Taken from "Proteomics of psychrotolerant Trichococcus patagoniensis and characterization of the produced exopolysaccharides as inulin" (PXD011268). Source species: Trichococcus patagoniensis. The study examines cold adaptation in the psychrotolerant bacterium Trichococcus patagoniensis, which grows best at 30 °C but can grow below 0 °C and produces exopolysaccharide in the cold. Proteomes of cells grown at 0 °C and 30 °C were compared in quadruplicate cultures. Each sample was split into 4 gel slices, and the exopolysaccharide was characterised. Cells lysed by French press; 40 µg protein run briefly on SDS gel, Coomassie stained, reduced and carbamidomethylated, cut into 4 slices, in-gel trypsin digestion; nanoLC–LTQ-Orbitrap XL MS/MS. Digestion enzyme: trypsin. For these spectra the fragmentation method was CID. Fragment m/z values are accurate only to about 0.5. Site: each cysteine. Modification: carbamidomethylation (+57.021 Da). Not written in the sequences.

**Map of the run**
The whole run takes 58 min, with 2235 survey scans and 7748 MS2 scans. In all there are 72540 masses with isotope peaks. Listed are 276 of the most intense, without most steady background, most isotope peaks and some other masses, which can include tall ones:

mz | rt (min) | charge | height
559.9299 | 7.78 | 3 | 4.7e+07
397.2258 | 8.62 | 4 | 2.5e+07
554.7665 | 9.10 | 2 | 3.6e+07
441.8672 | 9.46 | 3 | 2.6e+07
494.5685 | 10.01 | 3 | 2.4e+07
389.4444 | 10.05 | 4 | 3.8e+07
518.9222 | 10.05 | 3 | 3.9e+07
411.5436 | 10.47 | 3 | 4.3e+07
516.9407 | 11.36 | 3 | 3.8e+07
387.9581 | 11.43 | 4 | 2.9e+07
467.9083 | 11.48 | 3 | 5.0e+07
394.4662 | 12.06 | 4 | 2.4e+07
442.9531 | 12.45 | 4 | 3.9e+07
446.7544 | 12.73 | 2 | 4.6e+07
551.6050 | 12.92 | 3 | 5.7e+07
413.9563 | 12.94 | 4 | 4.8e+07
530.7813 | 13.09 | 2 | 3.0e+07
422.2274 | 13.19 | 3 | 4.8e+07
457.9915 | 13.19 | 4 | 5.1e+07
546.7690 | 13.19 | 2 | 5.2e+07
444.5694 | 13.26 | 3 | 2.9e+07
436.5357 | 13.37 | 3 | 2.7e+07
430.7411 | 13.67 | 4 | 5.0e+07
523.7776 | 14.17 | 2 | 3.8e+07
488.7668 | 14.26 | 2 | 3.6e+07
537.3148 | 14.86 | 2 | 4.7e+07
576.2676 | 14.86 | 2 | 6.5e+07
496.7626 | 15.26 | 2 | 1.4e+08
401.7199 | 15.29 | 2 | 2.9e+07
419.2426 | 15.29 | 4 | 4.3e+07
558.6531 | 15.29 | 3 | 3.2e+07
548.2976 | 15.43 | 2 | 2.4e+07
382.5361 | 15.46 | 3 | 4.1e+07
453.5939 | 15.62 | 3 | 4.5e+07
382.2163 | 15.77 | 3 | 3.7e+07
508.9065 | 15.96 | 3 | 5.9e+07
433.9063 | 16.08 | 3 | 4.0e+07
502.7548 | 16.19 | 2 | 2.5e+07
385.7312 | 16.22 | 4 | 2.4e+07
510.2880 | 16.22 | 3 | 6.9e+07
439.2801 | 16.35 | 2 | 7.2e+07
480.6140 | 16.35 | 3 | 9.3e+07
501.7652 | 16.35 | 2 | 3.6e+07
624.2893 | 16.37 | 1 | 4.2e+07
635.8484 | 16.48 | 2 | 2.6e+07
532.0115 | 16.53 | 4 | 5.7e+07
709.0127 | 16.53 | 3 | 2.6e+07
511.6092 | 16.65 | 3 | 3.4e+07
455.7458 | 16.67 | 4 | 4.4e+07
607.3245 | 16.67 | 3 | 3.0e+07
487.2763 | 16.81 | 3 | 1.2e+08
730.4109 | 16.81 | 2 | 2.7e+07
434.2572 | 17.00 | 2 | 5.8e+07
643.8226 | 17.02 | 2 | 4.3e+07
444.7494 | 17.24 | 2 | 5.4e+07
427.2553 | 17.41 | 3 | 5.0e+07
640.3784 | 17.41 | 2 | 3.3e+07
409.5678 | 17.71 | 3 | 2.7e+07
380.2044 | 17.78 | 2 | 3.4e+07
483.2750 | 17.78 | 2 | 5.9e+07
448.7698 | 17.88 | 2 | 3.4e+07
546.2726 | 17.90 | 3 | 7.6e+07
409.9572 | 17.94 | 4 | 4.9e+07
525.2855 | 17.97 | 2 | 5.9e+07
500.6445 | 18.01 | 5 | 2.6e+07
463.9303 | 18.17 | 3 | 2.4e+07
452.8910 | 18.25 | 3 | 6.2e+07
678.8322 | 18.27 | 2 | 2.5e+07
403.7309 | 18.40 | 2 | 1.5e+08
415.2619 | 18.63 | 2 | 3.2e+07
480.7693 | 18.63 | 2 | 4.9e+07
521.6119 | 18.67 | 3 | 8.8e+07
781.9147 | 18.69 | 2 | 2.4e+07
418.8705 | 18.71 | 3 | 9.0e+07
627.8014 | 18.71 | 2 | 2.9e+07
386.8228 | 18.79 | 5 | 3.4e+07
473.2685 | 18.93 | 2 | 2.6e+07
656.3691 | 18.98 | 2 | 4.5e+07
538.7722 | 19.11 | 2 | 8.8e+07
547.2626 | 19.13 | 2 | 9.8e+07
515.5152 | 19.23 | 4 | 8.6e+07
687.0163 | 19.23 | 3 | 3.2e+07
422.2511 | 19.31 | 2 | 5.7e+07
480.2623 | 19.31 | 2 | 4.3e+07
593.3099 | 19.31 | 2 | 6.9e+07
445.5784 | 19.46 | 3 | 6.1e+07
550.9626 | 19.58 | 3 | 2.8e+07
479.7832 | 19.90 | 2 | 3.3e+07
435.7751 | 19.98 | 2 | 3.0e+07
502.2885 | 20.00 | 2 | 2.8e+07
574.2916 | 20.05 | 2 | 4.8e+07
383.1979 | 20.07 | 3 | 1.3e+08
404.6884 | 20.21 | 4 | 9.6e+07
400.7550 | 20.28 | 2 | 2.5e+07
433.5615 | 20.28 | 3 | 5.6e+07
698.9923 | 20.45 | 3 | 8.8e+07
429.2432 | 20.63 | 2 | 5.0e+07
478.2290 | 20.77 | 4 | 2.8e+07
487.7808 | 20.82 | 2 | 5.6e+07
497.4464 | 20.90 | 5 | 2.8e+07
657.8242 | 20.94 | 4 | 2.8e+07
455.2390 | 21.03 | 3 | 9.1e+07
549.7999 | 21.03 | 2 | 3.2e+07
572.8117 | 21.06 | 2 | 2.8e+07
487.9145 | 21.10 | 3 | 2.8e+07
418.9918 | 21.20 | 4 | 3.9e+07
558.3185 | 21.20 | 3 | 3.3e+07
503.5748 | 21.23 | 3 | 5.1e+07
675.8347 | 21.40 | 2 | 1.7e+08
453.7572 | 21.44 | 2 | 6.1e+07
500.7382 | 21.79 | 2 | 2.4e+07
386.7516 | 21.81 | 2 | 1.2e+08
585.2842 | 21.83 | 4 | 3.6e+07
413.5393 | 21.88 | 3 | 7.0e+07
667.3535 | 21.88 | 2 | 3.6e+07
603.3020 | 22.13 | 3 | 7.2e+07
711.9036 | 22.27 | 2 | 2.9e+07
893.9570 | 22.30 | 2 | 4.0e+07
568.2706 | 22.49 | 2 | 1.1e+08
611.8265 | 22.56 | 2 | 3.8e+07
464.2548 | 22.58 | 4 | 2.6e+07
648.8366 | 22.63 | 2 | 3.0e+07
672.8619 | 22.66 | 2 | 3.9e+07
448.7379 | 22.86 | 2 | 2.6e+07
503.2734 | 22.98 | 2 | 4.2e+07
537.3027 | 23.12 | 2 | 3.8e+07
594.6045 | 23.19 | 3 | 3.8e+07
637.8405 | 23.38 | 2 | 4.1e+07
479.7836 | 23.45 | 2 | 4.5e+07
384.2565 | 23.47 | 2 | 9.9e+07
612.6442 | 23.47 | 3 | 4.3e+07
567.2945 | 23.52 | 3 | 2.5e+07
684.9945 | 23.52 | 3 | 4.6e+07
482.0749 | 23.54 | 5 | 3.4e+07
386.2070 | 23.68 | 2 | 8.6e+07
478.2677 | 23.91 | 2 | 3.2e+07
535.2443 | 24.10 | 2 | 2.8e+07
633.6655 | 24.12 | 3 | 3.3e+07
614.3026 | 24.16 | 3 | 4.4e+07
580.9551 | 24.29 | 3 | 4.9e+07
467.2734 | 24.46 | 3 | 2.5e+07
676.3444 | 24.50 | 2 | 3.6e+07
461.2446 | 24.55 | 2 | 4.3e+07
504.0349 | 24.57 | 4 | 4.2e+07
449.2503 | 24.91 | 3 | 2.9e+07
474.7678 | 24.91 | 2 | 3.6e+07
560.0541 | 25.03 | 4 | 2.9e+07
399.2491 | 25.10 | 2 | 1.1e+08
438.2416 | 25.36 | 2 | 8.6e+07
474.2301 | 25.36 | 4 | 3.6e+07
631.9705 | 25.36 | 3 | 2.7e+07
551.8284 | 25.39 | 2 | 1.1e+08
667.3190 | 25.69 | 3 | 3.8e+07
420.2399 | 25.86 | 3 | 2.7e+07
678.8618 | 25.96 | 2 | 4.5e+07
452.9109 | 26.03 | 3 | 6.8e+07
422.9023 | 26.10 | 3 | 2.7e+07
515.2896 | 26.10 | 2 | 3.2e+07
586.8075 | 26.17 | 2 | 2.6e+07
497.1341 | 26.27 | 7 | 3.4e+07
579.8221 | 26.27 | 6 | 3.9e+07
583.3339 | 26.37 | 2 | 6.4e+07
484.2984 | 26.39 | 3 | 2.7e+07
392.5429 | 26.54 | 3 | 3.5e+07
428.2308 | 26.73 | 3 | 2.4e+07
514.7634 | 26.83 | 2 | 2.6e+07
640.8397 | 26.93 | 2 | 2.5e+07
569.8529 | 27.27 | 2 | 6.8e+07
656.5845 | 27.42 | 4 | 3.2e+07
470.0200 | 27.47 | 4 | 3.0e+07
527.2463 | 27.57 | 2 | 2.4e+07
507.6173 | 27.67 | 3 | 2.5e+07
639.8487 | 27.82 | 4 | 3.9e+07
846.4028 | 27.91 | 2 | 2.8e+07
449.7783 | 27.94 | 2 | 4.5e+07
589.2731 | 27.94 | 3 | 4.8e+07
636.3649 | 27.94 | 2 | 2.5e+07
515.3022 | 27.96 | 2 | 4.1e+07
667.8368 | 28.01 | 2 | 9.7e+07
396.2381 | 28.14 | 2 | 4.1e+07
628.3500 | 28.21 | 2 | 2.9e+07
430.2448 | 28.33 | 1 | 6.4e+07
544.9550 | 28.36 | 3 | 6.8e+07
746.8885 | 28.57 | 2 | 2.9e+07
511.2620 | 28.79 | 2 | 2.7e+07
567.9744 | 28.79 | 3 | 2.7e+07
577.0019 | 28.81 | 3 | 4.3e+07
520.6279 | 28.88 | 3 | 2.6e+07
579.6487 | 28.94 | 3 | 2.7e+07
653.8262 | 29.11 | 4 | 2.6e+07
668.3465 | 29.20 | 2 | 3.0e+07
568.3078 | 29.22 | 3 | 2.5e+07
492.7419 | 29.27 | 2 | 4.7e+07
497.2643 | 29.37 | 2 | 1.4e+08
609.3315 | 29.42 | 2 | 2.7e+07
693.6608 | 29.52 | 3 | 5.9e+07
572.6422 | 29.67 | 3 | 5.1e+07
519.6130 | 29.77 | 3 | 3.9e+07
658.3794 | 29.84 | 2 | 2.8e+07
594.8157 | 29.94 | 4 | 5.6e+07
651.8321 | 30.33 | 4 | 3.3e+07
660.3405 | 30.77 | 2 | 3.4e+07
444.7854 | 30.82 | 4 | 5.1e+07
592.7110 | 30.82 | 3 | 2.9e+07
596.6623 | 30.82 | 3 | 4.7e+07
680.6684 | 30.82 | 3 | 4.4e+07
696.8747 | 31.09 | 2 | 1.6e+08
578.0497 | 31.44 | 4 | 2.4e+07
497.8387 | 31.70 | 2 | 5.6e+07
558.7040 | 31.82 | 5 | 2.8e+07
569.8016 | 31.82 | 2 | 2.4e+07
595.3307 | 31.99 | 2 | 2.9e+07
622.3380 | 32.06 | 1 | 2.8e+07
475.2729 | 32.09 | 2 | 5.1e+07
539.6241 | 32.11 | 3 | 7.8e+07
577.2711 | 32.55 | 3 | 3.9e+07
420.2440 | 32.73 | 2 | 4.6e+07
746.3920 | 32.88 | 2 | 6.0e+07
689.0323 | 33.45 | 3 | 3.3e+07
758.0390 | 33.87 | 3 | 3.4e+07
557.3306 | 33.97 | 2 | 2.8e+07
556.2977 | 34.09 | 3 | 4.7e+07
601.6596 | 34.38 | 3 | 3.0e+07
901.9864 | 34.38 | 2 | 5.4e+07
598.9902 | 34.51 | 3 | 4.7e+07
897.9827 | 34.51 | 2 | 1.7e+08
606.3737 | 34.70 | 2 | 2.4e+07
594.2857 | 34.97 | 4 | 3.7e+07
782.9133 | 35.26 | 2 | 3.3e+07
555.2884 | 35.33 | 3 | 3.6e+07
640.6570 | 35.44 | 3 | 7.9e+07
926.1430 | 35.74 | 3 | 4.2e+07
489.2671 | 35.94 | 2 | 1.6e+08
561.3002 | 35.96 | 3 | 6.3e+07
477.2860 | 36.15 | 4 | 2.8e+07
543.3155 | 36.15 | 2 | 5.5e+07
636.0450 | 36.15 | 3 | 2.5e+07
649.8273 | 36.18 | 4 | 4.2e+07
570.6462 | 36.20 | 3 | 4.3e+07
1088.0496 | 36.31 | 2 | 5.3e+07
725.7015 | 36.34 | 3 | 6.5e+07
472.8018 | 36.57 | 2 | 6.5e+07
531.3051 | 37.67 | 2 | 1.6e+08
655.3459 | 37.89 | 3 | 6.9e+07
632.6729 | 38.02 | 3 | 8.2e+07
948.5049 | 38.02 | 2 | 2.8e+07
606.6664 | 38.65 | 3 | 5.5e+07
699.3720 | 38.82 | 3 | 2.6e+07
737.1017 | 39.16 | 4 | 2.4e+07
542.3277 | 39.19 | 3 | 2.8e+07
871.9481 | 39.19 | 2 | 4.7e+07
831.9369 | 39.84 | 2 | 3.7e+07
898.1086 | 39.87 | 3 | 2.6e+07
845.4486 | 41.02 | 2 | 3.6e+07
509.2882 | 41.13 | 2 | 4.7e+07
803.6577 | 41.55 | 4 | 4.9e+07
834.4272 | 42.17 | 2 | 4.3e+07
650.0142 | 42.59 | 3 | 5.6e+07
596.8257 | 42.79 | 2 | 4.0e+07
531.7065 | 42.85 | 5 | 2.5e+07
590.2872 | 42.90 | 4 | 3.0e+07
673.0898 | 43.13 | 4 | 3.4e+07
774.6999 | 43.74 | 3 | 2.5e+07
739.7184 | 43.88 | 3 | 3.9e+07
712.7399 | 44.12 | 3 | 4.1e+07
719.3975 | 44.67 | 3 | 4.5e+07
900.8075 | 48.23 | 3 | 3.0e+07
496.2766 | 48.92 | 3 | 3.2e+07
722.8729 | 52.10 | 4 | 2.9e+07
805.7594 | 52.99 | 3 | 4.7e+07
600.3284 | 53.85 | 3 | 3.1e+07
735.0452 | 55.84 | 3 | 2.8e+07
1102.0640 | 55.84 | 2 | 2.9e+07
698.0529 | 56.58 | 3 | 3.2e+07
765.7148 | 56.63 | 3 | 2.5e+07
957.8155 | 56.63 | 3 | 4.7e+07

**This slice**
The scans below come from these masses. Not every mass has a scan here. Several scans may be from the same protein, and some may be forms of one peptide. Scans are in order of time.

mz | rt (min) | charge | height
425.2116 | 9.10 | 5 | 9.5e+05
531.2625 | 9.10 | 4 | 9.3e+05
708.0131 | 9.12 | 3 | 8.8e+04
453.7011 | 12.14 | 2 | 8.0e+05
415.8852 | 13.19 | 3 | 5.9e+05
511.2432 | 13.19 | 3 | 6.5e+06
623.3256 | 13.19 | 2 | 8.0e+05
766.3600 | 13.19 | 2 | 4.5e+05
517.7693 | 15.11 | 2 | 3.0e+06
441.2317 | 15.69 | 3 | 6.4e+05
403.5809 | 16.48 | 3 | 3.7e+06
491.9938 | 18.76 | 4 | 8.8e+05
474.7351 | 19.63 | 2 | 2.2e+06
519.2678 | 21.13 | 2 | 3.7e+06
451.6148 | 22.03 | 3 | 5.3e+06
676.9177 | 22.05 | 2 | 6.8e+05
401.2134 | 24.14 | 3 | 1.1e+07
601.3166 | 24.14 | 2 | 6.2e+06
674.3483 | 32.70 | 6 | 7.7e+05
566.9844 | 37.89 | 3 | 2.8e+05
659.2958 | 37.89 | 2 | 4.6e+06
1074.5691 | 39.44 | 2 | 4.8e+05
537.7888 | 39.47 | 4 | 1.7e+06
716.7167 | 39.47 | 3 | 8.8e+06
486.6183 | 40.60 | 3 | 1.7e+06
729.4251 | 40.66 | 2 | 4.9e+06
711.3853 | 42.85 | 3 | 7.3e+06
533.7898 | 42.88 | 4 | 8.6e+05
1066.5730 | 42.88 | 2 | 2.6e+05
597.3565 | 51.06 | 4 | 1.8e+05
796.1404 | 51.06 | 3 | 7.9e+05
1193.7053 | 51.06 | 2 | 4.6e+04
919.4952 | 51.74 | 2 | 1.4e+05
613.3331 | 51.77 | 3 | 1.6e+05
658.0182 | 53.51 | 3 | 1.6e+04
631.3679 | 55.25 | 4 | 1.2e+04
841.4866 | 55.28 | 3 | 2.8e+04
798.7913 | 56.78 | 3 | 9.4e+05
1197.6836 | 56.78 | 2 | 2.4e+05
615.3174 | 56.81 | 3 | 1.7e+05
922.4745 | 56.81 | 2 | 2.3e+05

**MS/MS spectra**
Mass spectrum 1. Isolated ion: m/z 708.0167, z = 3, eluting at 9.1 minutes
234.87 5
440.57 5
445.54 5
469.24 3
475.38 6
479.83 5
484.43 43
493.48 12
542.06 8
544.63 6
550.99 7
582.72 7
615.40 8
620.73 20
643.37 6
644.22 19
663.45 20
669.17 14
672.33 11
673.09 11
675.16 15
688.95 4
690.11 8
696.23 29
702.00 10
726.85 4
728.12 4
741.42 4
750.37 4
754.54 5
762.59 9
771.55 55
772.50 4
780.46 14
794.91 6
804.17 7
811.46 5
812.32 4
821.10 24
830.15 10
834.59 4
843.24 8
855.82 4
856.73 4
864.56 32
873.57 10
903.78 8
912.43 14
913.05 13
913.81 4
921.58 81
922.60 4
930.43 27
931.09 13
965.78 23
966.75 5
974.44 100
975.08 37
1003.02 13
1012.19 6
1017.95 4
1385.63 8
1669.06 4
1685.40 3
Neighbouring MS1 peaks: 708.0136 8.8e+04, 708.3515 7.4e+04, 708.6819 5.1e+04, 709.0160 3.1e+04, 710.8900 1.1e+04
Best candidate: VYNSVSENEDASRRPKDR
Estimated confidence: 0.99
Could also be: none in contention
From: Serine protease Do (C8U37_11845, A0A2T5IEH5)
Peaks accounted for: 493.48 = y8++; 550.99 = y9++; 582.72 = y15+++; 615.40 = y10++; 620.73 = y16+++; 663.45 = y11-H2O++; 669.17 = y17-H2O+++; 672.33 = y11++; 675.16 = y17+++; 702.00 = precursor-H2O+++; 771.55 = y13-H2O++; 780.46 = y13++; 821.10 = y14-H2O++; 830.15 = y14++; 864.56 = y15-H2O++; 873.57 = y15++; 921.58 = y16-H2O++; 930.43 = y16++; 974.44 = b17++; 1003.02 = y17-H2O++; 1012.19 = y17++

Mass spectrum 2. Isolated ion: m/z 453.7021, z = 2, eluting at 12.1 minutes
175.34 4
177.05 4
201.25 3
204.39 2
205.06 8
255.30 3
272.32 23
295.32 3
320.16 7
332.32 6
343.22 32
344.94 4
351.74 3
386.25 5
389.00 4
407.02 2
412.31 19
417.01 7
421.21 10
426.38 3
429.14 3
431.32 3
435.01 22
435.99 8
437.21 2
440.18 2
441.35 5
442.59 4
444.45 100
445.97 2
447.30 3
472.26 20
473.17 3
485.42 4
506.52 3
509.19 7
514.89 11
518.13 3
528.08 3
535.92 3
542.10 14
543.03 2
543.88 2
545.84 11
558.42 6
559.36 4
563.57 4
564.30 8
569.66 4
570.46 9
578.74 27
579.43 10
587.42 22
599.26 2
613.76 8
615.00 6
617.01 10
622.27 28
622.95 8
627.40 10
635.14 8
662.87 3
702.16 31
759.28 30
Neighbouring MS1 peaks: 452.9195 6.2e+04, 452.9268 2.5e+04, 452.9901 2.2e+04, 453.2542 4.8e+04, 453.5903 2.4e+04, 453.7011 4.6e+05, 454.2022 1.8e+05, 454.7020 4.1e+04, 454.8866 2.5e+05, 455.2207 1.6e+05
Best candidate: FGDDEAPR
Estimated confidence: 0.99
Could also be: none in contention
From: GTPase Obg (obg, A0A2T5IKC8)
Peaks accounted for: 177.05 = a2; 205.06 = b2; 272.32 = y2; 320.16 = b3; 343.22 = y3; 435.01 = b4; 435.99 = b4 iso1; 444.45 = precursor-H2O++; 472.26 = y4; 473.17 = y4 iso1; 564.30 = b5; 587.42 = y5; 635.14 = b6; 702.16 = y6; 759.28 = y7

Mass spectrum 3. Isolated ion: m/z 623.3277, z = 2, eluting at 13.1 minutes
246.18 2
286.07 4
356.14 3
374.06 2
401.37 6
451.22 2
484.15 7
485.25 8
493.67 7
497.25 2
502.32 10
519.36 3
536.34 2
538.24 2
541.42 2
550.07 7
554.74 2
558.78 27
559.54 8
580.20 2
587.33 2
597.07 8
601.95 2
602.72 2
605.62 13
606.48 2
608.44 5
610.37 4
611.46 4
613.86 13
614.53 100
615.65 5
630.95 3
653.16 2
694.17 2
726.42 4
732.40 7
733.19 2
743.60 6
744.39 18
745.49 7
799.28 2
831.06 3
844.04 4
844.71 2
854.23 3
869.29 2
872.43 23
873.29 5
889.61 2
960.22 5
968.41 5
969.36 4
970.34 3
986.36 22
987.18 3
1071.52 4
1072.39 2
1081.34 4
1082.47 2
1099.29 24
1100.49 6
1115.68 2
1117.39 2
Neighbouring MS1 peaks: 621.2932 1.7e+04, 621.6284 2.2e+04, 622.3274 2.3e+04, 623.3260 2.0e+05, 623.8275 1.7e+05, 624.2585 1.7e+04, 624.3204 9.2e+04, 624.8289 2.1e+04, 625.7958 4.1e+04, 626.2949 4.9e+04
Best candidate: ERESIEQNIK
Estimated confidence: 0.99
Could also be: none in contention
From: V/A-type H+-transporting ATPase subunit I (C8U37_101249, A0A2T5IRF8)
Peaks accounted for: 286.07 = b2; 484.15 = b4-H2O; 502.32 = y4 or b4; 558.78 = y9++; 587.33 = a5; 614.53 = precursor-H2O++; 744.39 = y6 or b6; 872.43 = b7; 873.29 = b7 iso1; 968.41 = b8-H2O; 986.36 = b8; 987.18 = b8 iso1; 1099.29 = b9; 1100.49 = b9 iso1

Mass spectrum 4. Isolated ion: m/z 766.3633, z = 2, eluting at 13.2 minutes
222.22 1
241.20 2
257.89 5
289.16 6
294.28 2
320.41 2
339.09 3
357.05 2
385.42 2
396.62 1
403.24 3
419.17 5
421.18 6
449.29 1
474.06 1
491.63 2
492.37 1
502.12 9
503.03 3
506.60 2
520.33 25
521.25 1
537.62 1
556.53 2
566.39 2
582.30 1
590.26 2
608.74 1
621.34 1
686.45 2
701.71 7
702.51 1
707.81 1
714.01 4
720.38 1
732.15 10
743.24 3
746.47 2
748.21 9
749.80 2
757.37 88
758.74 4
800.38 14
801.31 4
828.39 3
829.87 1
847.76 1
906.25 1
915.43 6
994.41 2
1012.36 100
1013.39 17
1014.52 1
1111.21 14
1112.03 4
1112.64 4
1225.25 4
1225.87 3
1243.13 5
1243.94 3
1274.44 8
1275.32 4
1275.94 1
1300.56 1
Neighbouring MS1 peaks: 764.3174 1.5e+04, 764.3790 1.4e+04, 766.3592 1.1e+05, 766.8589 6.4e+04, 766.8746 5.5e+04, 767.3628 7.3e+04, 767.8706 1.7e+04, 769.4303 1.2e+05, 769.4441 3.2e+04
Best candidate: EKYVPDGGPAGGDGGR
Estimated confidence: 0.99
Could also be: none in contention
From: GTPase Obg (obg, A0A2T5IKC8)
Peaks accounted for: 289.16 = y3; 403.24 = b3-H2O; 421.18 = b3; 502.12 = b4-H2O; 503.03 = b4-H2O iso1; 520.33 = b4; 521.25 = b4 iso1; 686.45 = y8; 701.71 = y15++; 732.15 = b6; 743.24 = y9; 757.37 = precursor-H2O++; 800.38 = y10; 801.31 = y10 iso1; 828.39 = b8-H2O; 1012.36 = y12; 1013.39 = y12 iso1; 1111.21 = y13; 1112.03 = y13 iso1; 1274.44 = y14; 1275.32 = y14 iso1

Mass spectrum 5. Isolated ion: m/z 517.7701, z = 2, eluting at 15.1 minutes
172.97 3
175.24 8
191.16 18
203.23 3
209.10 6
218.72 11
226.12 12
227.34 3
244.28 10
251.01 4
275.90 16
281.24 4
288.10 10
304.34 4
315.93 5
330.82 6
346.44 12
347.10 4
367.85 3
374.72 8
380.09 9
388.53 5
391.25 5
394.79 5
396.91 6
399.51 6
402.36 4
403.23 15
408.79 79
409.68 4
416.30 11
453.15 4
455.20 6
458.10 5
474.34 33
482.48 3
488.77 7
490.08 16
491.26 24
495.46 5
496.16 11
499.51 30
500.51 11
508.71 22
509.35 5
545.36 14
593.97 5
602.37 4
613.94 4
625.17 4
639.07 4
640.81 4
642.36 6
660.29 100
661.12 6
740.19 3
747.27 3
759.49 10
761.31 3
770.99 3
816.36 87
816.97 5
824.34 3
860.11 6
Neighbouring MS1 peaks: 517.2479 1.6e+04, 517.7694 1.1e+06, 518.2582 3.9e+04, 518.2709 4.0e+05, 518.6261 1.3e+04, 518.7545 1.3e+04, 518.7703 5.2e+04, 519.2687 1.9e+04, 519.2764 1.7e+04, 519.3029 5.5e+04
Best candidate: SMGVDEKLR
Estimated confidence: 0.99
Could also be: none in contention
From: GTPase Obg (obg, A0A2T5IKC8)
Peaks accounted for: 191.16 = a2; 275.90 = b3; 288.10 = y2; 380.09 = y6++; 408.79 = y7++; 416.30 = y3; 474.34 = y8++; 490.08 = b5; 508.71 = precursor-H2O++; 545.36 = y4; 642.36 = y5-H2O; 660.29 = y5; 661.12 = y5 iso1; 747.27 = b7; 759.49 = y6; 816.36 = y7

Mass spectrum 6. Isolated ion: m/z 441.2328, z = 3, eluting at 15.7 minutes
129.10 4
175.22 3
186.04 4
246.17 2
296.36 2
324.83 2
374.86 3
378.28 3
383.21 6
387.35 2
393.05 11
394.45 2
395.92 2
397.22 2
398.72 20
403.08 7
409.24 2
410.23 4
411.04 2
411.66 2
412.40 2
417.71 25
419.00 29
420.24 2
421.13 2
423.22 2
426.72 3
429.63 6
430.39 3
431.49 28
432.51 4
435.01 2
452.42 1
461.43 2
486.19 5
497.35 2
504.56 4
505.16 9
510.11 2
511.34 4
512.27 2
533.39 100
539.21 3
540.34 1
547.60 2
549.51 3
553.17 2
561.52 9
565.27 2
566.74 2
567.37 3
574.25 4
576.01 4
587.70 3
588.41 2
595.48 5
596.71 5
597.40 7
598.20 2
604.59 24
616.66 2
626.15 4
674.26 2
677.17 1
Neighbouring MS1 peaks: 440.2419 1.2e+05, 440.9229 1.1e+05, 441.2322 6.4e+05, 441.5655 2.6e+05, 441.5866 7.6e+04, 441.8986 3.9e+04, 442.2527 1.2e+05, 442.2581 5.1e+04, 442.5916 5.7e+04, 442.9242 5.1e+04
Best candidate: AGKGGDGMVAFRR
Estimated confidence: 0.99
Could also be: none in contention
From: GTPase Obg (obg, A0A2T5IKC8)
Peaks accounted for: 175.22 = y1; 398.72 = y11+++; 417.71 = y12+++; 419.00 = y7++; 486.19 = b6; 505.16 = y9++; 533.39 = y10++; 574.25 = b12++; 597.40 = y11++; 674.26 = b8

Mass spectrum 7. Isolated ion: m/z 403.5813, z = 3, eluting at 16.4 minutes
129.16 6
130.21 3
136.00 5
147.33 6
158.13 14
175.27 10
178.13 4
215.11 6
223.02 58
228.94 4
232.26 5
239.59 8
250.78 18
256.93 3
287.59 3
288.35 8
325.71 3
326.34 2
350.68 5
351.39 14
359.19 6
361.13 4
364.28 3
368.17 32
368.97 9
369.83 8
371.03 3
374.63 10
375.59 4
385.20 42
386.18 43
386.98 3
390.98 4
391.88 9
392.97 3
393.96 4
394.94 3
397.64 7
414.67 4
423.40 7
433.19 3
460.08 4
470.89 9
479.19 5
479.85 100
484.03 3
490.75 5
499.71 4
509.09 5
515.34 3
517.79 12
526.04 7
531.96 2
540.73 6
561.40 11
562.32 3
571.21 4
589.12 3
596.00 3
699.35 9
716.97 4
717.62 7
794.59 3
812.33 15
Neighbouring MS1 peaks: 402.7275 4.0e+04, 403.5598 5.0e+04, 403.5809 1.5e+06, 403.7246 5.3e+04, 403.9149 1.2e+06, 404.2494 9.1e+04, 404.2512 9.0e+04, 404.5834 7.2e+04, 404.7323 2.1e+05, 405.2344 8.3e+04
Best candidate: SYLKKESLIK
Estimated confidence: 0.99
Could also be: none in contention
From: V/A-type H+-transporting ATPase subunit I (C8U37_101249, A0A2T5IRF8)
Peaks accounted for: 147.33 = y1; 223.02 = a2; 250.78 = b6+++; 364.28 = b3; 423.40 = y7++; 470.89 = y8-H2O++; 479.85 = y8++; 531.96 = b9++; 561.40 = y9++; 717.62 = y6

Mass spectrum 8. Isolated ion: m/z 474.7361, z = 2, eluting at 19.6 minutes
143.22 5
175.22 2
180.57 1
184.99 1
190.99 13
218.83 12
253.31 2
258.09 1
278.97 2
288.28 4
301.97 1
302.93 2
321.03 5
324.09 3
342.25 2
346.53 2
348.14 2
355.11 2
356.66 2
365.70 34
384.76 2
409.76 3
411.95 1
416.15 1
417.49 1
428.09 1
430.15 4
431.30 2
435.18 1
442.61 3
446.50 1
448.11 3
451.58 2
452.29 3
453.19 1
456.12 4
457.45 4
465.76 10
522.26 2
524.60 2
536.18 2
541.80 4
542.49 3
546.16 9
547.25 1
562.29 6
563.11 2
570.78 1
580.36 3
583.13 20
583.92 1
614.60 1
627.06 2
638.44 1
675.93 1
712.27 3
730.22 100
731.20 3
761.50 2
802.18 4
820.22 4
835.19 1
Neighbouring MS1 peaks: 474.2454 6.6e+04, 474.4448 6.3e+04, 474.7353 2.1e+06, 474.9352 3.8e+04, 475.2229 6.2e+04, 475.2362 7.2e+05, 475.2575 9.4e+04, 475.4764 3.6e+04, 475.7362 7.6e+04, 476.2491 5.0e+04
Best candidate: SMFLDHAK
Estimated confidence: 0.99
Could also be: none in contention
From: GTPase Obg (obg, A0A2T5IKC8)
Peaks accounted for: 190.99 = a2; 218.83 = b2; 365.70 = y6++; 465.76 = precursor-H2O++; 583.13 = y5; 712.27 = y6-H2O; 730.22 = y6; 731.20 = b6; 802.18 = b7

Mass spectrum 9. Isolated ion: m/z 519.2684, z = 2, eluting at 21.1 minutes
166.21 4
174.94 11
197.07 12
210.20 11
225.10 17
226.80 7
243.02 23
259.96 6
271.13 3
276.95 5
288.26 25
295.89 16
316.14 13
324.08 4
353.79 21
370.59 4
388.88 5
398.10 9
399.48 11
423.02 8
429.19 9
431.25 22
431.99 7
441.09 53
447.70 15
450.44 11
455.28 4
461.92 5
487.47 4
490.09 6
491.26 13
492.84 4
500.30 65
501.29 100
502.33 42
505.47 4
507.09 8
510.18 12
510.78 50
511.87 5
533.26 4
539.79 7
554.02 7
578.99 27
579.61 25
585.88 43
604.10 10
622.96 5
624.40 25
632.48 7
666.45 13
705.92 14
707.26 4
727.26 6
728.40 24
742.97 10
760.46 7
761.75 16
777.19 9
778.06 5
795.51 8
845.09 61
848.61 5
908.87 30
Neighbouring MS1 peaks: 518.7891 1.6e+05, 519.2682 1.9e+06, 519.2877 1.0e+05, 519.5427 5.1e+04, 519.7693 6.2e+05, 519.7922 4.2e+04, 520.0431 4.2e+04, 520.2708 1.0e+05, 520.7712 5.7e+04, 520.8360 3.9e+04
Best candidate: ELESYQLR
Estimated confidence: 0.90
Could also be: none in contention
From: GTPase Obg (obg, A0A2T5IKC8)
Peaks accounted for: 174.94 = y1; 225.10 = b2-H2O; 243.02 = b2; 288.26 = y2; 510.18 = precursor-H2O++; 579.61 = y4; 666.45 = y5; 795.51 = y6

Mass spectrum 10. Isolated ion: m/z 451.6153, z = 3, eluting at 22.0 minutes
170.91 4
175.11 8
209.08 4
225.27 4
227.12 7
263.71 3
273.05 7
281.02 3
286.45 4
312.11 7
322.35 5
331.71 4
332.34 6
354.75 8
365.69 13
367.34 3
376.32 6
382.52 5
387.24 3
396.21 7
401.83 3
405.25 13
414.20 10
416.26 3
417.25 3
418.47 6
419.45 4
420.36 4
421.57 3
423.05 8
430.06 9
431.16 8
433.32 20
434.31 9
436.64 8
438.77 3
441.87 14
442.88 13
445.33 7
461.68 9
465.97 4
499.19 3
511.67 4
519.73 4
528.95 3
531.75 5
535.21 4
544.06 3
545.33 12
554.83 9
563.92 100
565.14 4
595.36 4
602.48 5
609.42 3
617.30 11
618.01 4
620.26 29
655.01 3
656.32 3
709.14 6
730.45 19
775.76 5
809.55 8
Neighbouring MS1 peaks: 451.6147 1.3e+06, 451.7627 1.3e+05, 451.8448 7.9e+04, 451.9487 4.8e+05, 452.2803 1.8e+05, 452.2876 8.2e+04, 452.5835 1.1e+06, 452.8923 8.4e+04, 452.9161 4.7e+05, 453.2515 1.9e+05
Best candidate: LLERPTVIVANK
Estimated confidence: 0.99
Could also be: none in contention
From: GTPase Obg (obg, A0A2T5IKC8)
Peaks accounted for: 227.12 = b2; 405.25 = b7++; 414.20 = y4-NH3 or y11+++; 461.68 = b8++; 554.83 = y10-H2O++; 563.92 = y10++; 609.42 = b5; 620.26 = y11++; 809.55 = b7

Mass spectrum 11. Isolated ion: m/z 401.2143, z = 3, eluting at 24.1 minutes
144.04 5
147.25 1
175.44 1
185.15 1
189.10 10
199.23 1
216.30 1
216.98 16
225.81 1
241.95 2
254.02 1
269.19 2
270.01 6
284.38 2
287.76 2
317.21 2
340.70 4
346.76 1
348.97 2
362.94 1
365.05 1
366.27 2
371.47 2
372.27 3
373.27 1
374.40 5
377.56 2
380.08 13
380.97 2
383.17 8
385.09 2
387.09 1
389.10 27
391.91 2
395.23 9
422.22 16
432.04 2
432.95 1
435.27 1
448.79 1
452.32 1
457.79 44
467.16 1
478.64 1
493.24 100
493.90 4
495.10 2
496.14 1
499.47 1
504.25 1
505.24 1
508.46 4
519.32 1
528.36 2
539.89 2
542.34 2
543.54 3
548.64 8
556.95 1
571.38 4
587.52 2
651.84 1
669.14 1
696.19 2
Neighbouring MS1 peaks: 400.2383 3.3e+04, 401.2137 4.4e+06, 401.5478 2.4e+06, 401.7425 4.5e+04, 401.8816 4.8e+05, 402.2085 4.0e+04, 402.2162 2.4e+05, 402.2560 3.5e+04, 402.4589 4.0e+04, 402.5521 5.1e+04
Best candidate: DTAAFEHIAVK
Estimated confidence: 0.99
Could also be: none in contention
From: V/A-type H+-transporting ATPase subunit I (C8U37_101249, A0A2T5IRF8)
Peaks accounted for: 189.10 = a2; 216.98 = b2; 270.01 = b3-H2O; 395.23 = precursor-H2O+++; 422.22 = y7++; 457.79 = y8++; 493.24 = y9++

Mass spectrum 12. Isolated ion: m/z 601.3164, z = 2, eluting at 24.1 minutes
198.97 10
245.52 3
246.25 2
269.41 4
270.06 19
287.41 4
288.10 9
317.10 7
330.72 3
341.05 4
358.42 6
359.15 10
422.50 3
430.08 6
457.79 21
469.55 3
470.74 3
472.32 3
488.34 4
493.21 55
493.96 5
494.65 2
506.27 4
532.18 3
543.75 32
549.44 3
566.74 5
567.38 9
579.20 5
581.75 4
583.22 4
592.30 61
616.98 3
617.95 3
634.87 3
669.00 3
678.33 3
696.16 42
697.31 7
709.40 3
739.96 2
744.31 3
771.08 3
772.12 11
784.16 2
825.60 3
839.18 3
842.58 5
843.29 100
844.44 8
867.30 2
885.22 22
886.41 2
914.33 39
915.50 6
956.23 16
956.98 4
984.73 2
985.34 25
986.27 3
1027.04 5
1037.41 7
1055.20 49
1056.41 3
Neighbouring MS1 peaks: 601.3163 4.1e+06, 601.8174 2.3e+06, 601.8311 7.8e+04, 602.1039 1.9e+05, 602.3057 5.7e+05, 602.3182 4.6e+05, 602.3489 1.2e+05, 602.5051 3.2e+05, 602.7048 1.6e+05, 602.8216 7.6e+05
Best candidate: DTAAFEHIAVK
Estimated confidence: 0.99
Could also be: none in contention
From: V/A-type H+-transporting ATPase subunit I (C8U37_101249, A0A2T5IRF8)
Peaks accounted for: 198.97 = b2-H2O; 270.06 = b3-H2O; 288.10 = b3; 317.10 = y3; 341.05 = b4-H2O; 359.15 = b4; 430.08 = y4; 457.79 = y8++; 493.21 = y9++; 543.75 = y10++; 567.38 = y5; 592.30 = precursor-H2O++; 696.16 = y6; 697.31 = y6 iso1; 772.12 = b7; 843.29 = y7; 844.44 = y7 iso1; 867.30 = b8-H2O; 885.22 = b8; 886.41 = b8 iso1; 914.33 = y8; 915.50 = y8 iso1; 956.23 = b9; 985.34 = y9; 986.27 = y9 iso1; 1037.41 = b10-H2O; 1055.20 = b10

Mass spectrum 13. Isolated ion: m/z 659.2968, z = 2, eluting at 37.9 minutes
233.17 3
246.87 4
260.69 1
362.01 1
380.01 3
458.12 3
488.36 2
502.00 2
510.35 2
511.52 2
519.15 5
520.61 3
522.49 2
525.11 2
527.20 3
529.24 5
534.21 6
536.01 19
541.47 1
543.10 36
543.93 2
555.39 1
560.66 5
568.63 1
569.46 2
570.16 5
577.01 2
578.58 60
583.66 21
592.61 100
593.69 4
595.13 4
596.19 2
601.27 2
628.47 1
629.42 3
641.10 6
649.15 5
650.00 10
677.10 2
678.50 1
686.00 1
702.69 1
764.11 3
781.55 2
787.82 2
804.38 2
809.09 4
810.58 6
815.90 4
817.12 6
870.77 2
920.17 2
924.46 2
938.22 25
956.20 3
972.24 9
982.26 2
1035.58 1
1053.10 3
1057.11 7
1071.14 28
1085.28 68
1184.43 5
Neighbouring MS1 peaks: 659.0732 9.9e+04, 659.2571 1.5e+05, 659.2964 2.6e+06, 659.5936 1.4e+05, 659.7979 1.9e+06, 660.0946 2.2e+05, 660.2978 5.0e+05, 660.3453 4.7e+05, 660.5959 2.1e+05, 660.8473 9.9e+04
Best candidate: IM(ox)TYHFEFVD
Estimated confidence: 0.99
Could also be: none in contention
From: GTPase Obg (obg, A0A2T5IKC8)
Peaks accounted for: 380.01 = y3; 529.24 = y8++; 543.10 = b8++; 583.66 = b9-H2O++; 592.61 = b9++; 650.00 = precursor-H2O++; 809.09 = b6; 938.22 = b7; 956.20 = y7; 1085.28 = b8; 1184.43 = b9

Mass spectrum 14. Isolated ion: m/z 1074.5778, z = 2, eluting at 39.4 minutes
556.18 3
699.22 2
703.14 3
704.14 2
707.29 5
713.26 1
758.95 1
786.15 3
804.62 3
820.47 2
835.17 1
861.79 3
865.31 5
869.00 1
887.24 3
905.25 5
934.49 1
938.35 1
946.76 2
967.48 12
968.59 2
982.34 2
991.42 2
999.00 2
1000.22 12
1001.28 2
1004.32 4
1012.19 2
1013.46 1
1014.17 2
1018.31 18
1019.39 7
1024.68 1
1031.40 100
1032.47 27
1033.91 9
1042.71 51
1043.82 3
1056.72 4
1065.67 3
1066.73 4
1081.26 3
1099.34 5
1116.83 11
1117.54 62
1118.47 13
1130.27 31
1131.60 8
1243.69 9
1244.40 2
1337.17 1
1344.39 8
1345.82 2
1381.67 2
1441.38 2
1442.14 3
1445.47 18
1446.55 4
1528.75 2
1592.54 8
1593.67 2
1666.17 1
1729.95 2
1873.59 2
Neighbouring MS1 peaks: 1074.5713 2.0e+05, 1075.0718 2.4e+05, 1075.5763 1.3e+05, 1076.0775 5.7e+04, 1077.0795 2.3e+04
Best candidate: IAAYHFTTLVPNLGM(ox)VQTR
Estimated confidence: 0.99
Could also be: none in contention
From: GTPase Obg (obg, A0A2T5IKC8)
Peaks accounted for: 556.18 = b5; 703.14 = b6; 707.29 = y6; 786.15 = b7-H2O; 865.31 = y15++; 887.24 = b8-H2O; 905.25 = b8; 946.76 = y16++; 982.34 = y17++; 1000.22 = b9-H2O; 1001.28 = b9-H2O iso1; 1018.31 = b9; 1019.39 = b9 iso1; 1031.40 = y9; 1032.47 = y9 iso1; 1099.34 = b10-H2O; 1117.54 = b10; 1118.47 = b10 iso1; 1130.27 = y10; 1243.69 = y11; 1344.39 = y12; 1445.47 = y13; 1446.55 = y13 iso1; 1592.54 = y14; 1593.67 = y14 iso1

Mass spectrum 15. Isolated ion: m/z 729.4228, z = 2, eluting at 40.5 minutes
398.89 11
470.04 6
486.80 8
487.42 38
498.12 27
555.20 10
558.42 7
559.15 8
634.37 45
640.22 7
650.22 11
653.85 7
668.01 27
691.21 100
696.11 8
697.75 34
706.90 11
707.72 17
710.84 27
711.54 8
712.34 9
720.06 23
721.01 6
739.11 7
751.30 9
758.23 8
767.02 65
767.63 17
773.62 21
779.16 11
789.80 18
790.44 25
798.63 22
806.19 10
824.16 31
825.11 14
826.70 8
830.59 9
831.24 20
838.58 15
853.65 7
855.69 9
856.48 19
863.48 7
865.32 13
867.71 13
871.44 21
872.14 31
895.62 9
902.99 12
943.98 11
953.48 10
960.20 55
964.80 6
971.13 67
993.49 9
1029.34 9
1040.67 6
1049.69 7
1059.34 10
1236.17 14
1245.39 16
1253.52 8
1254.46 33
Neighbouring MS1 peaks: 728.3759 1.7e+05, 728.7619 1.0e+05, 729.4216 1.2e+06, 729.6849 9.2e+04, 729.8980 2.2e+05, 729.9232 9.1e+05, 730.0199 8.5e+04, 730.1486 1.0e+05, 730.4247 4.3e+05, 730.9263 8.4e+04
Best candidate: VIADVGLVGFPSVGK
Estimated confidence: 0.99
Could also be: none in contention
From: GTPase Obg (obg, A0A2T5IKC8)
Peaks accounted for: 398.89 = b4; 498.12 = b5; 555.20 = b6; 634.37 = y6; 640.22 = a7; 650.22 = b7-H2O; 668.01 = b7; 691.21 = y7; 720.06 = precursor-H2O++; 739.11 = a8; 767.02 = b8; 790.44 = y8; 806.19 = b9-H2O; 824.16 = b9; 825.11 = b9 iso1; 960.20 = y10; 971.13 = b10; 1059.34 = y11; 1245.39 = y13; 1254.46 = b13

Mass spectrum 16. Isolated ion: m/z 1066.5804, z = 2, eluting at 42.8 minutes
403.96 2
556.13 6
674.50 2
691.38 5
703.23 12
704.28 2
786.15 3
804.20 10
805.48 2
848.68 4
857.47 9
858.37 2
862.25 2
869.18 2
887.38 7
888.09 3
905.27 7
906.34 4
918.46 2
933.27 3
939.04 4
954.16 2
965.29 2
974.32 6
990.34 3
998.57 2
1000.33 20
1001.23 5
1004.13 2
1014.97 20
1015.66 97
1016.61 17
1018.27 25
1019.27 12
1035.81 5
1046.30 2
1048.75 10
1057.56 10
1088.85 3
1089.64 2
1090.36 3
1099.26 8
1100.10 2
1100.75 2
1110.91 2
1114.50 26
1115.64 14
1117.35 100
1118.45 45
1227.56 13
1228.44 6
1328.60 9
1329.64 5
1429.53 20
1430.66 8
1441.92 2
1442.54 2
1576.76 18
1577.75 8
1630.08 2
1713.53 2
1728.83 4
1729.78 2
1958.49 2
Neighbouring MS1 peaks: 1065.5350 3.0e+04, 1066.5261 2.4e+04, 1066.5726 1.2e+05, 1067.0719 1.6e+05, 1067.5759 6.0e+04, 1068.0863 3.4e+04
Against scan 14, this peptide measures about 15.99 Da lighter. Recurring here: scan 14's b5, b6, b8, b9 and b10. Moved by the same mass: scan 14's y6 to 691.38, y9 to 1015.66, y10 to 1114.50, y11 to 1227.56, y13 to 1429.53.
Best candidate: IAAYHFTTLVPNLGMVQTR
Estimated confidence: 0.99
Could also be: none in contention
From: GTPase Obg (obg, A0A2T5IKC8)
Peaks accounted for: 556.13 = b5; 691.38 = y6; 703.23 = b6; 704.28 = b6 iso1; 804.20 = b7 or y7; 857.47 = y15++; 887.38 = b8-H2O; 905.27 = b8; 906.34 = b8 iso1; 918.46 = y8; 939.04 = y16++; 974.32 = y17++; 990.34 = a9; 1000.33 = b9-H2O; 1001.23 = b9-H2O iso1; 1015.66 = y9; 1016.61 = y9 iso1; 1018.27 = b9; 1019.27 = b9 iso1; 1057.56 = precursor-H2O++; 1114.50 = y10; 1115.64 = y10 iso1; 1117.35 = b10; 1118.45 = b10 iso1; 1227.56 = y11; 1228.44 = y11 iso1; 1328.60 = y12 or b12; 1429.53 = y13; 1430.66 = y13 iso1; 1576.76 = y14; 1577.75 = y14 iso1; 1728.83 = b16; 1729.78 = b16 iso1

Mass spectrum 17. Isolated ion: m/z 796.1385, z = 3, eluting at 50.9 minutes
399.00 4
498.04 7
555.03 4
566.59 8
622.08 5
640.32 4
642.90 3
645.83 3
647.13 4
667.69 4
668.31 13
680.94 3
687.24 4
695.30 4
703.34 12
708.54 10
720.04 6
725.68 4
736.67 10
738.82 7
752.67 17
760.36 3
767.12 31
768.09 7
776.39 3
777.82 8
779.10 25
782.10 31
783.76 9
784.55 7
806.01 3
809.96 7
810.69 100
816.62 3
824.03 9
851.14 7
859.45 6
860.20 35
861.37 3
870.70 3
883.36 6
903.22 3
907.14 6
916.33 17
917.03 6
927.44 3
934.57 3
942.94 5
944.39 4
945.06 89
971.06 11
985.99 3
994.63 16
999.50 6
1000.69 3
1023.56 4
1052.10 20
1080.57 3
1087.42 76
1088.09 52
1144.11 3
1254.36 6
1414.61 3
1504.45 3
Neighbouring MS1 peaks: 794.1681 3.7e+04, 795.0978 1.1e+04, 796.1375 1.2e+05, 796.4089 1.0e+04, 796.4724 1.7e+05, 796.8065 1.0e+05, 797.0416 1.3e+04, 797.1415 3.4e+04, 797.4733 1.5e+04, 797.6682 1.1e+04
Against scan 15, this peptide measures about 928.56 Da heavier. The peaks in common include scan 15's b4, b5, b6, b7, b8, b9 and b13.
Best candidate: VIADVGLVGFPSVGKSTLLSIVSK
Estimated confidence: 0.99
Could also be: none in contention
From: GTPase Obg (obg, A0A2T5IKC8)
Peaks accounted for: 399.00 = b4; 498.04 = b5; 555.03 = b6; 566.59 = y11++; 668.31 = b7; 708.54 = y14++; 720.04 = b15++; 767.12 = b8; 768.09 = b8 iso1; 782.10 = y15++; 810.69 = y16++; 824.03 = b9; 860.20 = y8; 861.37 = y8 iso1; 870.70 = b18++; 916.33 = y18++; 927.44 = b19++; 945.06 = y19++; 971.06 = b20++; 994.63 = y20++; 1052.10 = y21++; 1087.42 = y22++; 1144.11 = y23++; 1254.36 = b13

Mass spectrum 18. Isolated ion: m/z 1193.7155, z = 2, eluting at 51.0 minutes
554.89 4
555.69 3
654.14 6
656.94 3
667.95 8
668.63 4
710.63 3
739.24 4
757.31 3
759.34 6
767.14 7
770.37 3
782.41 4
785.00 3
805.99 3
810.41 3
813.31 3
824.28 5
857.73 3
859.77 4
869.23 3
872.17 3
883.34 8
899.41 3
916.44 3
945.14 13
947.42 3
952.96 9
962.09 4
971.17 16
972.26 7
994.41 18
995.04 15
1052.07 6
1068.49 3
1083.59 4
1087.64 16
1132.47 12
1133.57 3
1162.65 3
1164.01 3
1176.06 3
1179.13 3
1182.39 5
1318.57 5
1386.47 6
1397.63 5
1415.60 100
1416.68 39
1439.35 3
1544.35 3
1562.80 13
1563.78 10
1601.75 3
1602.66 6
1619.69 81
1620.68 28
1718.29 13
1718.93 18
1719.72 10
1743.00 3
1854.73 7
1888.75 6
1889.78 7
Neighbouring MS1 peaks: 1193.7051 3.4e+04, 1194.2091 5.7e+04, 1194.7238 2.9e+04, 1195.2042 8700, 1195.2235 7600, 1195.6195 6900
Same neutral mass as scan 17, at another charge and at about the same time. Recurring here: scan 17's b8, b9, y16++, y18++, y19++, y20++, y21++ and y22++.
Best candidate: VIADVGLVGFPSVGKSTLLSIVSK
Estimated confidence: 0.99
Could also be: none in contention
From: GTPase Obg (obg, A0A2T5IKC8)
Peaks accounted for: 739.24 = a8; 759.34 = y7; 767.14 = b8; 810.41 = y16++; 824.28 = b9; 859.77 = y17++; 916.44 = y18++; 945.14 = y19++; 947.42 = y9; 971.17 = b10; 972.26 = b10 iso1; 994.41 = y20++; 1052.07 = y21++; 1068.49 = b11; 1087.64 = y22++; 1132.47 = y11; 1133.57 = y11 iso1; 1318.57 = y13; 1397.63 = y14-H2O; 1415.60 = y14; 1416.68 = y14 iso1; 1562.80 = y15; 1563.78 = y15 iso1; 1601.75 = y16-H2O; 1602.66 = y16-NH3; 1619.69 = y16; 1620.68 = y16 iso1; 1718.93 = y17; 1888.75 = y19; 1889.78 = y19 iso1

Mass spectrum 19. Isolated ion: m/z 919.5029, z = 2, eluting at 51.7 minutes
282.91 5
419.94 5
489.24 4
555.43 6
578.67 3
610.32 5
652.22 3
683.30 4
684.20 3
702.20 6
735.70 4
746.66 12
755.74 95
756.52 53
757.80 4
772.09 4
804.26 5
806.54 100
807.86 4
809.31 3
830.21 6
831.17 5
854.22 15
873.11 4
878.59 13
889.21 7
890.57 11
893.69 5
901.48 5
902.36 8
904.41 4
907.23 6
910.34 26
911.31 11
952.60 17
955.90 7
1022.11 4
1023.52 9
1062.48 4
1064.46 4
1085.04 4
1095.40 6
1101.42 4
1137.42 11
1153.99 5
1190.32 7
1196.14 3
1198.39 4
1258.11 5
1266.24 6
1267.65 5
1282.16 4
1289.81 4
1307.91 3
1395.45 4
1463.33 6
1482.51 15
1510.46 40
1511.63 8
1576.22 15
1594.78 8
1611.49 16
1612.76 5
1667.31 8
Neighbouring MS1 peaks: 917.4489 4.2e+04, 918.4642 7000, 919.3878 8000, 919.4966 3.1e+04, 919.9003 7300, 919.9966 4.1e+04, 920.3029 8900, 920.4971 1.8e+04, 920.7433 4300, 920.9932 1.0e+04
Best candidate: LITPFENITAMYSLPK
Estimated confidence: 0.99
Could also be: none in contention
From: V/A-type H+-transporting ATPase subunit I (C8U37_101249, A0A2T5IRF8)
Peaks accounted for: 683.30 = b6-H2O; 746.66 = y13-H2O++; 755.74 = y13++; 806.54 = y14++; 809.31 = y7; 854.22 = y15-H2O++ or y15-NH3++; 1023.52 = y9; 1137.42 = y10; 1395.45 = y12-H2O; 1510.46 = y13; 1511.63 = y13 iso1; 1594.78 = b14; 1611.49 = y14

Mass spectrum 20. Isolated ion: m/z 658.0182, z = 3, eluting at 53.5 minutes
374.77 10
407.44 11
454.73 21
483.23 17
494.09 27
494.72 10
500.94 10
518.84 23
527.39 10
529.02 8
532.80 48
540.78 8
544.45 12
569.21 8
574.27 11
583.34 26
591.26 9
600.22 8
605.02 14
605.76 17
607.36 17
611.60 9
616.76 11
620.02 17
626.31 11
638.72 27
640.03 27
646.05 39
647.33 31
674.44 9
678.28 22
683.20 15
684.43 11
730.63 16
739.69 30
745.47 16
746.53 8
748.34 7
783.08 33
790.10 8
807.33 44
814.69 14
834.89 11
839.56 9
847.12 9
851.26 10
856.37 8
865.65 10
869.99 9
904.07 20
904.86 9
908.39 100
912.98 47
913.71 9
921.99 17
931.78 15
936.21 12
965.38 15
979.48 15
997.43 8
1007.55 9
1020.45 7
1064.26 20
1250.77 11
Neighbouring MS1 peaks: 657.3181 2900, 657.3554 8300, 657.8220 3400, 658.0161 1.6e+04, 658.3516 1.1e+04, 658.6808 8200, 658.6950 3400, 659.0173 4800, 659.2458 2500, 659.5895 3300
Best candidate: KTESYLENVTEALSFLK
Estimated confidence: 0.99
Could also be: none in contention
From: V/A-type H+-transporting ATPase subunit I (C8U37_101249, A0A2T5IRF8)
Peaks accounted for: 454.73 = y8++; 483.23 = b8++; 494.09 = y4; 532.80 = b9++; 583.34 = b10++; 591.26 = b5-H2O; 607.36 = y5; 678.28 = y6; 683.20 = b12++; 739.69 = b13++; 783.08 = b14++; 807.33 = y7; 851.26 = b7; 908.39 = y8; 965.38 = b8; 1007.55 = y9; 1064.26 = b9

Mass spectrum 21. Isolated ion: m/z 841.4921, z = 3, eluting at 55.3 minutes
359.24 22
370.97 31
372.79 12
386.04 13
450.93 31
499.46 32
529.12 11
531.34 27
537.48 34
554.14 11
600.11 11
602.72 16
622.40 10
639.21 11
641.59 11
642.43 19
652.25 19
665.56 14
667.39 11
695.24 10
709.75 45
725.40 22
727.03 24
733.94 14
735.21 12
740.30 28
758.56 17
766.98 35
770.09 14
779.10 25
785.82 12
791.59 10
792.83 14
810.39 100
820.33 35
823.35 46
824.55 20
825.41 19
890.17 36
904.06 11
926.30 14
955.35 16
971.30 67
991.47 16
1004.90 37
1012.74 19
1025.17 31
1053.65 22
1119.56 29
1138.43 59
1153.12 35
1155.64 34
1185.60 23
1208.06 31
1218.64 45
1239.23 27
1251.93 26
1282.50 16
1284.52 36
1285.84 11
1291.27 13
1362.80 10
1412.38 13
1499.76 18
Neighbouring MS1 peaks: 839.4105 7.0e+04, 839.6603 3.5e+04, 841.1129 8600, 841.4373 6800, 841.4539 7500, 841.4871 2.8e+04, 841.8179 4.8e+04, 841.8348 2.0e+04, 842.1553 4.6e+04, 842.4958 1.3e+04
Best candidate: KEQLLTAIQTLQSLEVIDLPAAK
Estimated confidence: 0.90
Could also be: none in contention
From: V/A-type H+-transporting ATPase subunit I (C8U37_101249, A0A2T5IRF8)
Peaks accounted for: 386.04 = b3 or y4; 499.46 = y5 or b4; 642.43 = y12++; 955.35 = y9 or b17++; 1012.74 = y19++ or b18++; 1153.12 = b21++; 1155.64 = y11

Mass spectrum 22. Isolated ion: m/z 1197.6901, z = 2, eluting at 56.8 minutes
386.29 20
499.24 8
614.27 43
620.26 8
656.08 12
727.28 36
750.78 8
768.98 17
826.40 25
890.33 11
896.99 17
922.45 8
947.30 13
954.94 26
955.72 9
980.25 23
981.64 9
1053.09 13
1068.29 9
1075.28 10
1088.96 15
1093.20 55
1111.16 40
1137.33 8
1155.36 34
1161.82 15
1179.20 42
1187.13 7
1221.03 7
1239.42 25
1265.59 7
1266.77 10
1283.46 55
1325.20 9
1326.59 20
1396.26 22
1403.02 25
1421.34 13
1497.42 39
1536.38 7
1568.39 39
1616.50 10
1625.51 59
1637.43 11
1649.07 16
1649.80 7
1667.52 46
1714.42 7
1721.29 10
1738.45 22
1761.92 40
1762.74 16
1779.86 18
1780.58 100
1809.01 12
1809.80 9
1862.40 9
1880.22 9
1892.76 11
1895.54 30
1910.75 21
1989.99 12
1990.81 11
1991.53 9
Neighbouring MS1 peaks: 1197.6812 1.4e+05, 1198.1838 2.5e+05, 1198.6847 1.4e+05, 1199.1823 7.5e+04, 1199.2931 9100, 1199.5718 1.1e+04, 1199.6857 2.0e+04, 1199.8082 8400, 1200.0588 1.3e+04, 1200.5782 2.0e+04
Best candidate: EQLLTAIQTLQSLEVIDLPAAK
Estimated confidence: 0.99
Could also be: none in contention
From: V/A-type H+-transporting ATPase subunit I (C8U37_101249, A0A2T5IRF8)
Peaks accounted for: 499.24 = y5; 614.27 = y6; 656.08 = b6; 727.28 = y7; 768.98 = b7; 826.40 = y8; 980.25 = b9-H2O; 1068.29 = y10; 1093.20 = b10-H2O; 1111.16 = b10; 1137.33 = y11-H2O; 1155.36 = y11; 1239.42 = b11; 1265.59 = y12-H2O; 1283.46 = y12; 1326.59 = b12; 1497.42 = y14; 1568.39 = b14; 1625.51 = y15; 1649.80 = b15-H2O; 1667.52 = b15; 1780.58 = b16; 1892.76 = y18-H2O; 1895.54 = b17; 1910.75 = y18

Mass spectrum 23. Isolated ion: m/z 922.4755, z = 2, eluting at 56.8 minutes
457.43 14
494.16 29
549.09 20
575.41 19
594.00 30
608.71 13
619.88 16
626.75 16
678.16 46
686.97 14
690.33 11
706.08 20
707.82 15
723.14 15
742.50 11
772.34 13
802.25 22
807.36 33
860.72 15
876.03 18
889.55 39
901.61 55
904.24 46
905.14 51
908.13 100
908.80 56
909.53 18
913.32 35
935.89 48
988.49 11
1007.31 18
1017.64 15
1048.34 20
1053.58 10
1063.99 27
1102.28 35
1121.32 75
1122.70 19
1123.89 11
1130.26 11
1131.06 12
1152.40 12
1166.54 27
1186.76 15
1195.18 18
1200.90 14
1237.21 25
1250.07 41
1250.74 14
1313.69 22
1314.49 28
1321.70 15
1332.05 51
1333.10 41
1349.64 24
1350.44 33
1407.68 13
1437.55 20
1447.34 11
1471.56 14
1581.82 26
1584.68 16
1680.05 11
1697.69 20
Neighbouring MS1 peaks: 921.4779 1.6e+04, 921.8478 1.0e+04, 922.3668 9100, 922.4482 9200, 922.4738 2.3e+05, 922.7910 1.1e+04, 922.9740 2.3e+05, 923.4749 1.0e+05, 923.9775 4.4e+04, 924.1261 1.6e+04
Relative to scan 20, this peptide measures about 128.10 Da lighter. The peaks in common include scan 20's y4, y6, y8 and y9. Shifted by that mass: scan 20's b7 to 723.14 (b6 here).
Best candidate: TESYLENVTEALSFLK
Estimated confidence: 0.99
Could also be: none in contention
From: V/A-type H+-transporting ATPase subunit I (C8U37_101249, A0A2T5IRF8)
Peaks accounted for: 494.16 = y4; 594.00 = b5; 678.16 = y6; 723.14 = b6; 807.36 = y7 or y14++; 908.13 = y8; 913.32 = precursor-H2O++; 1007.31 = y9; 1121.32 = y10; 1237.21 = b11; 1350.44 = b12; 1437.55 = b13; 1584.68 = b14; 1697.69 = b15

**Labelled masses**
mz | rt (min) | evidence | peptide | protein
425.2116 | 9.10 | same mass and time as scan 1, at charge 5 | VYNSVSENEDASRRPKDR | Serine protease Do (A0A2T5IEH5)
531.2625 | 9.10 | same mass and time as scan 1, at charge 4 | VYNSVSENEDASRRPKDR | Serine protease Do (A0A2T5IEH5)
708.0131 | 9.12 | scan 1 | VYNSVSENEDASRRPKDR | Serine protease Do (A0A2T5IEH5)
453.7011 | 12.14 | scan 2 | FGDDEAPR | obg
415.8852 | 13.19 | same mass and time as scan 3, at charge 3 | ERESIEQNIK | V/A-type H+-transporting ATPase subunit I (A0A2T5IRF8)
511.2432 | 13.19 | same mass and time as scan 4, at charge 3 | EKYVPDGGPAGGDGGR | obg
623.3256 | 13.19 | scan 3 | ERESIEQNIK | V/A-type H+-transporting ATPase subunit I (A0A2T5IRF8)
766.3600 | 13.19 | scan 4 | EKYVPDGGPAGGDGGR | obg
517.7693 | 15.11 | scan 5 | SMGVDEKLR | obg
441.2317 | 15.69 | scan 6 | AGKGGDGMVAFRR | obg
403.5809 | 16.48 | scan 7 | SYLKKESLIK | V/A-type H+-transporting ATPase subunit I (A0A2T5IRF8)
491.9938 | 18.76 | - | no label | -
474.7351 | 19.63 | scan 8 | SMFLDHAK | obg
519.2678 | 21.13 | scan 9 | ELESYQLR | obg
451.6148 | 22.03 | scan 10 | LLERPTVIVANK | obg
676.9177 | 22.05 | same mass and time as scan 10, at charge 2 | LLERPTVIVANK | obg
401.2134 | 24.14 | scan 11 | DTAAFEHIAVK | V/A-type H+-transporting ATPase subunit I (A0A2T5IRF8)
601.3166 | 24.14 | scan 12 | DTAAFEHIAVK | V/A-type H+-transporting ATPase subunit I (A0A2T5IRF8)
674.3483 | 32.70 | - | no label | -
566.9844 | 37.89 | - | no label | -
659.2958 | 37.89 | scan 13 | IM(ox)TYHFEFVD | obg
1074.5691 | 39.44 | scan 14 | IAAYHFTTLVPNLGM(ox)VQTR | obg
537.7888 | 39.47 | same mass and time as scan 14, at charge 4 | IAAYHFTTLVPNLGM(ox)VQTR | obg
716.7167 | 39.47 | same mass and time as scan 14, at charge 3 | IAAYHFTTLVPNLGM(ox)VQTR | obg
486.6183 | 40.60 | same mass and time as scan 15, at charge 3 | VIADVGLVGFPSVGK | obg
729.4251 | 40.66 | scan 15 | VIADVGLVGFPSVGK | obg
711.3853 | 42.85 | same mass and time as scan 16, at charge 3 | IAAYHFTTLVPNLGMVQTR | obg
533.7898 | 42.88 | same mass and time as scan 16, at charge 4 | IAAYHFTTLVPNLGMVQTR | obg
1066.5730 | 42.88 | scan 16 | IAAYHFTTLVPNLGMVQTR | obg
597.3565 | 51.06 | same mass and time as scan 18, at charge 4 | VIADVGLVGFPSVGKSTLLSIVSK | obg
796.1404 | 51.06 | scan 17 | VIADVGLVGFPSVGKSTLLSIVSK | obg
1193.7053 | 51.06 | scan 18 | VIADVGLVGFPSVGKSTLLSIVSK | obg
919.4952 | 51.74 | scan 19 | LITPFENITAMYSLPK | V/A-type H+-transporting ATPase subunit I (A0A2T5IRF8)
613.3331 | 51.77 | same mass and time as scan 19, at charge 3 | LITPFENITAMYSLPK | V/A-type H+-transporting ATPase subunit I (A0A2T5IRF8)
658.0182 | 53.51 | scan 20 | KTESYLENVTEALSFLK | V/A-type H+-transporting ATPase subunit I (A0A2T5IRF8)
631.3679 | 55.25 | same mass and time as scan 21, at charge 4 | KEQLLTAIQTLQSLEVIDLPAAK | V/A-type H+-transporting ATPase subunit I (A0A2T5IRF8)
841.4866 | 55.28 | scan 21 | KEQLLTAIQTLQSLEVIDLPAAK | V/A-type H+-transporting ATPase subunit I (A0A2T5IRF8)
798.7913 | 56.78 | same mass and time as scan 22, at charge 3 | EQLLTAIQTLQSLEVIDLPAAK | V/A-type H+-transporting ATPase subunit I (A0A2T5IRF8)
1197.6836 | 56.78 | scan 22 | EQLLTAIQTLQSLEVIDLPAAK | V/A-type H+-transporting ATPase subunit I (A0A2T5IRF8)
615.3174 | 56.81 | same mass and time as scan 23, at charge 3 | TESYLENVTEALSFLK | V/A-type H+-transporting ATPase subunit I (A0A2T5IRF8)
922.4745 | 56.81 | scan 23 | TESYLENVTEALSFLK | V/A-type H+-transporting ATPase subunit I (A0A2T5IRF8)

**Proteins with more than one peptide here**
- Scans 2, 4, 5, 6, 8, 9, 10, 13, 14, 15, 16, 17 and 18: 11 peptides of GTPase Obg (obg, A0A2T5IKC8). These scans cover residues 2-9, 14-42, 159-182, 187-205, 266-285, 306-313, 406-414 and 426-435 of its 435 residues.
- Scans 3, 7, 11, 12, 19, 20, 21, 22 and 23: 8 peptides of V/A-type H+-transporting ATPase subunit I (C8U37_101249, A0A2T5IRF8). These scans cover residues 18-40, 50-86, 152-162 and 343-358 of its 654 residues.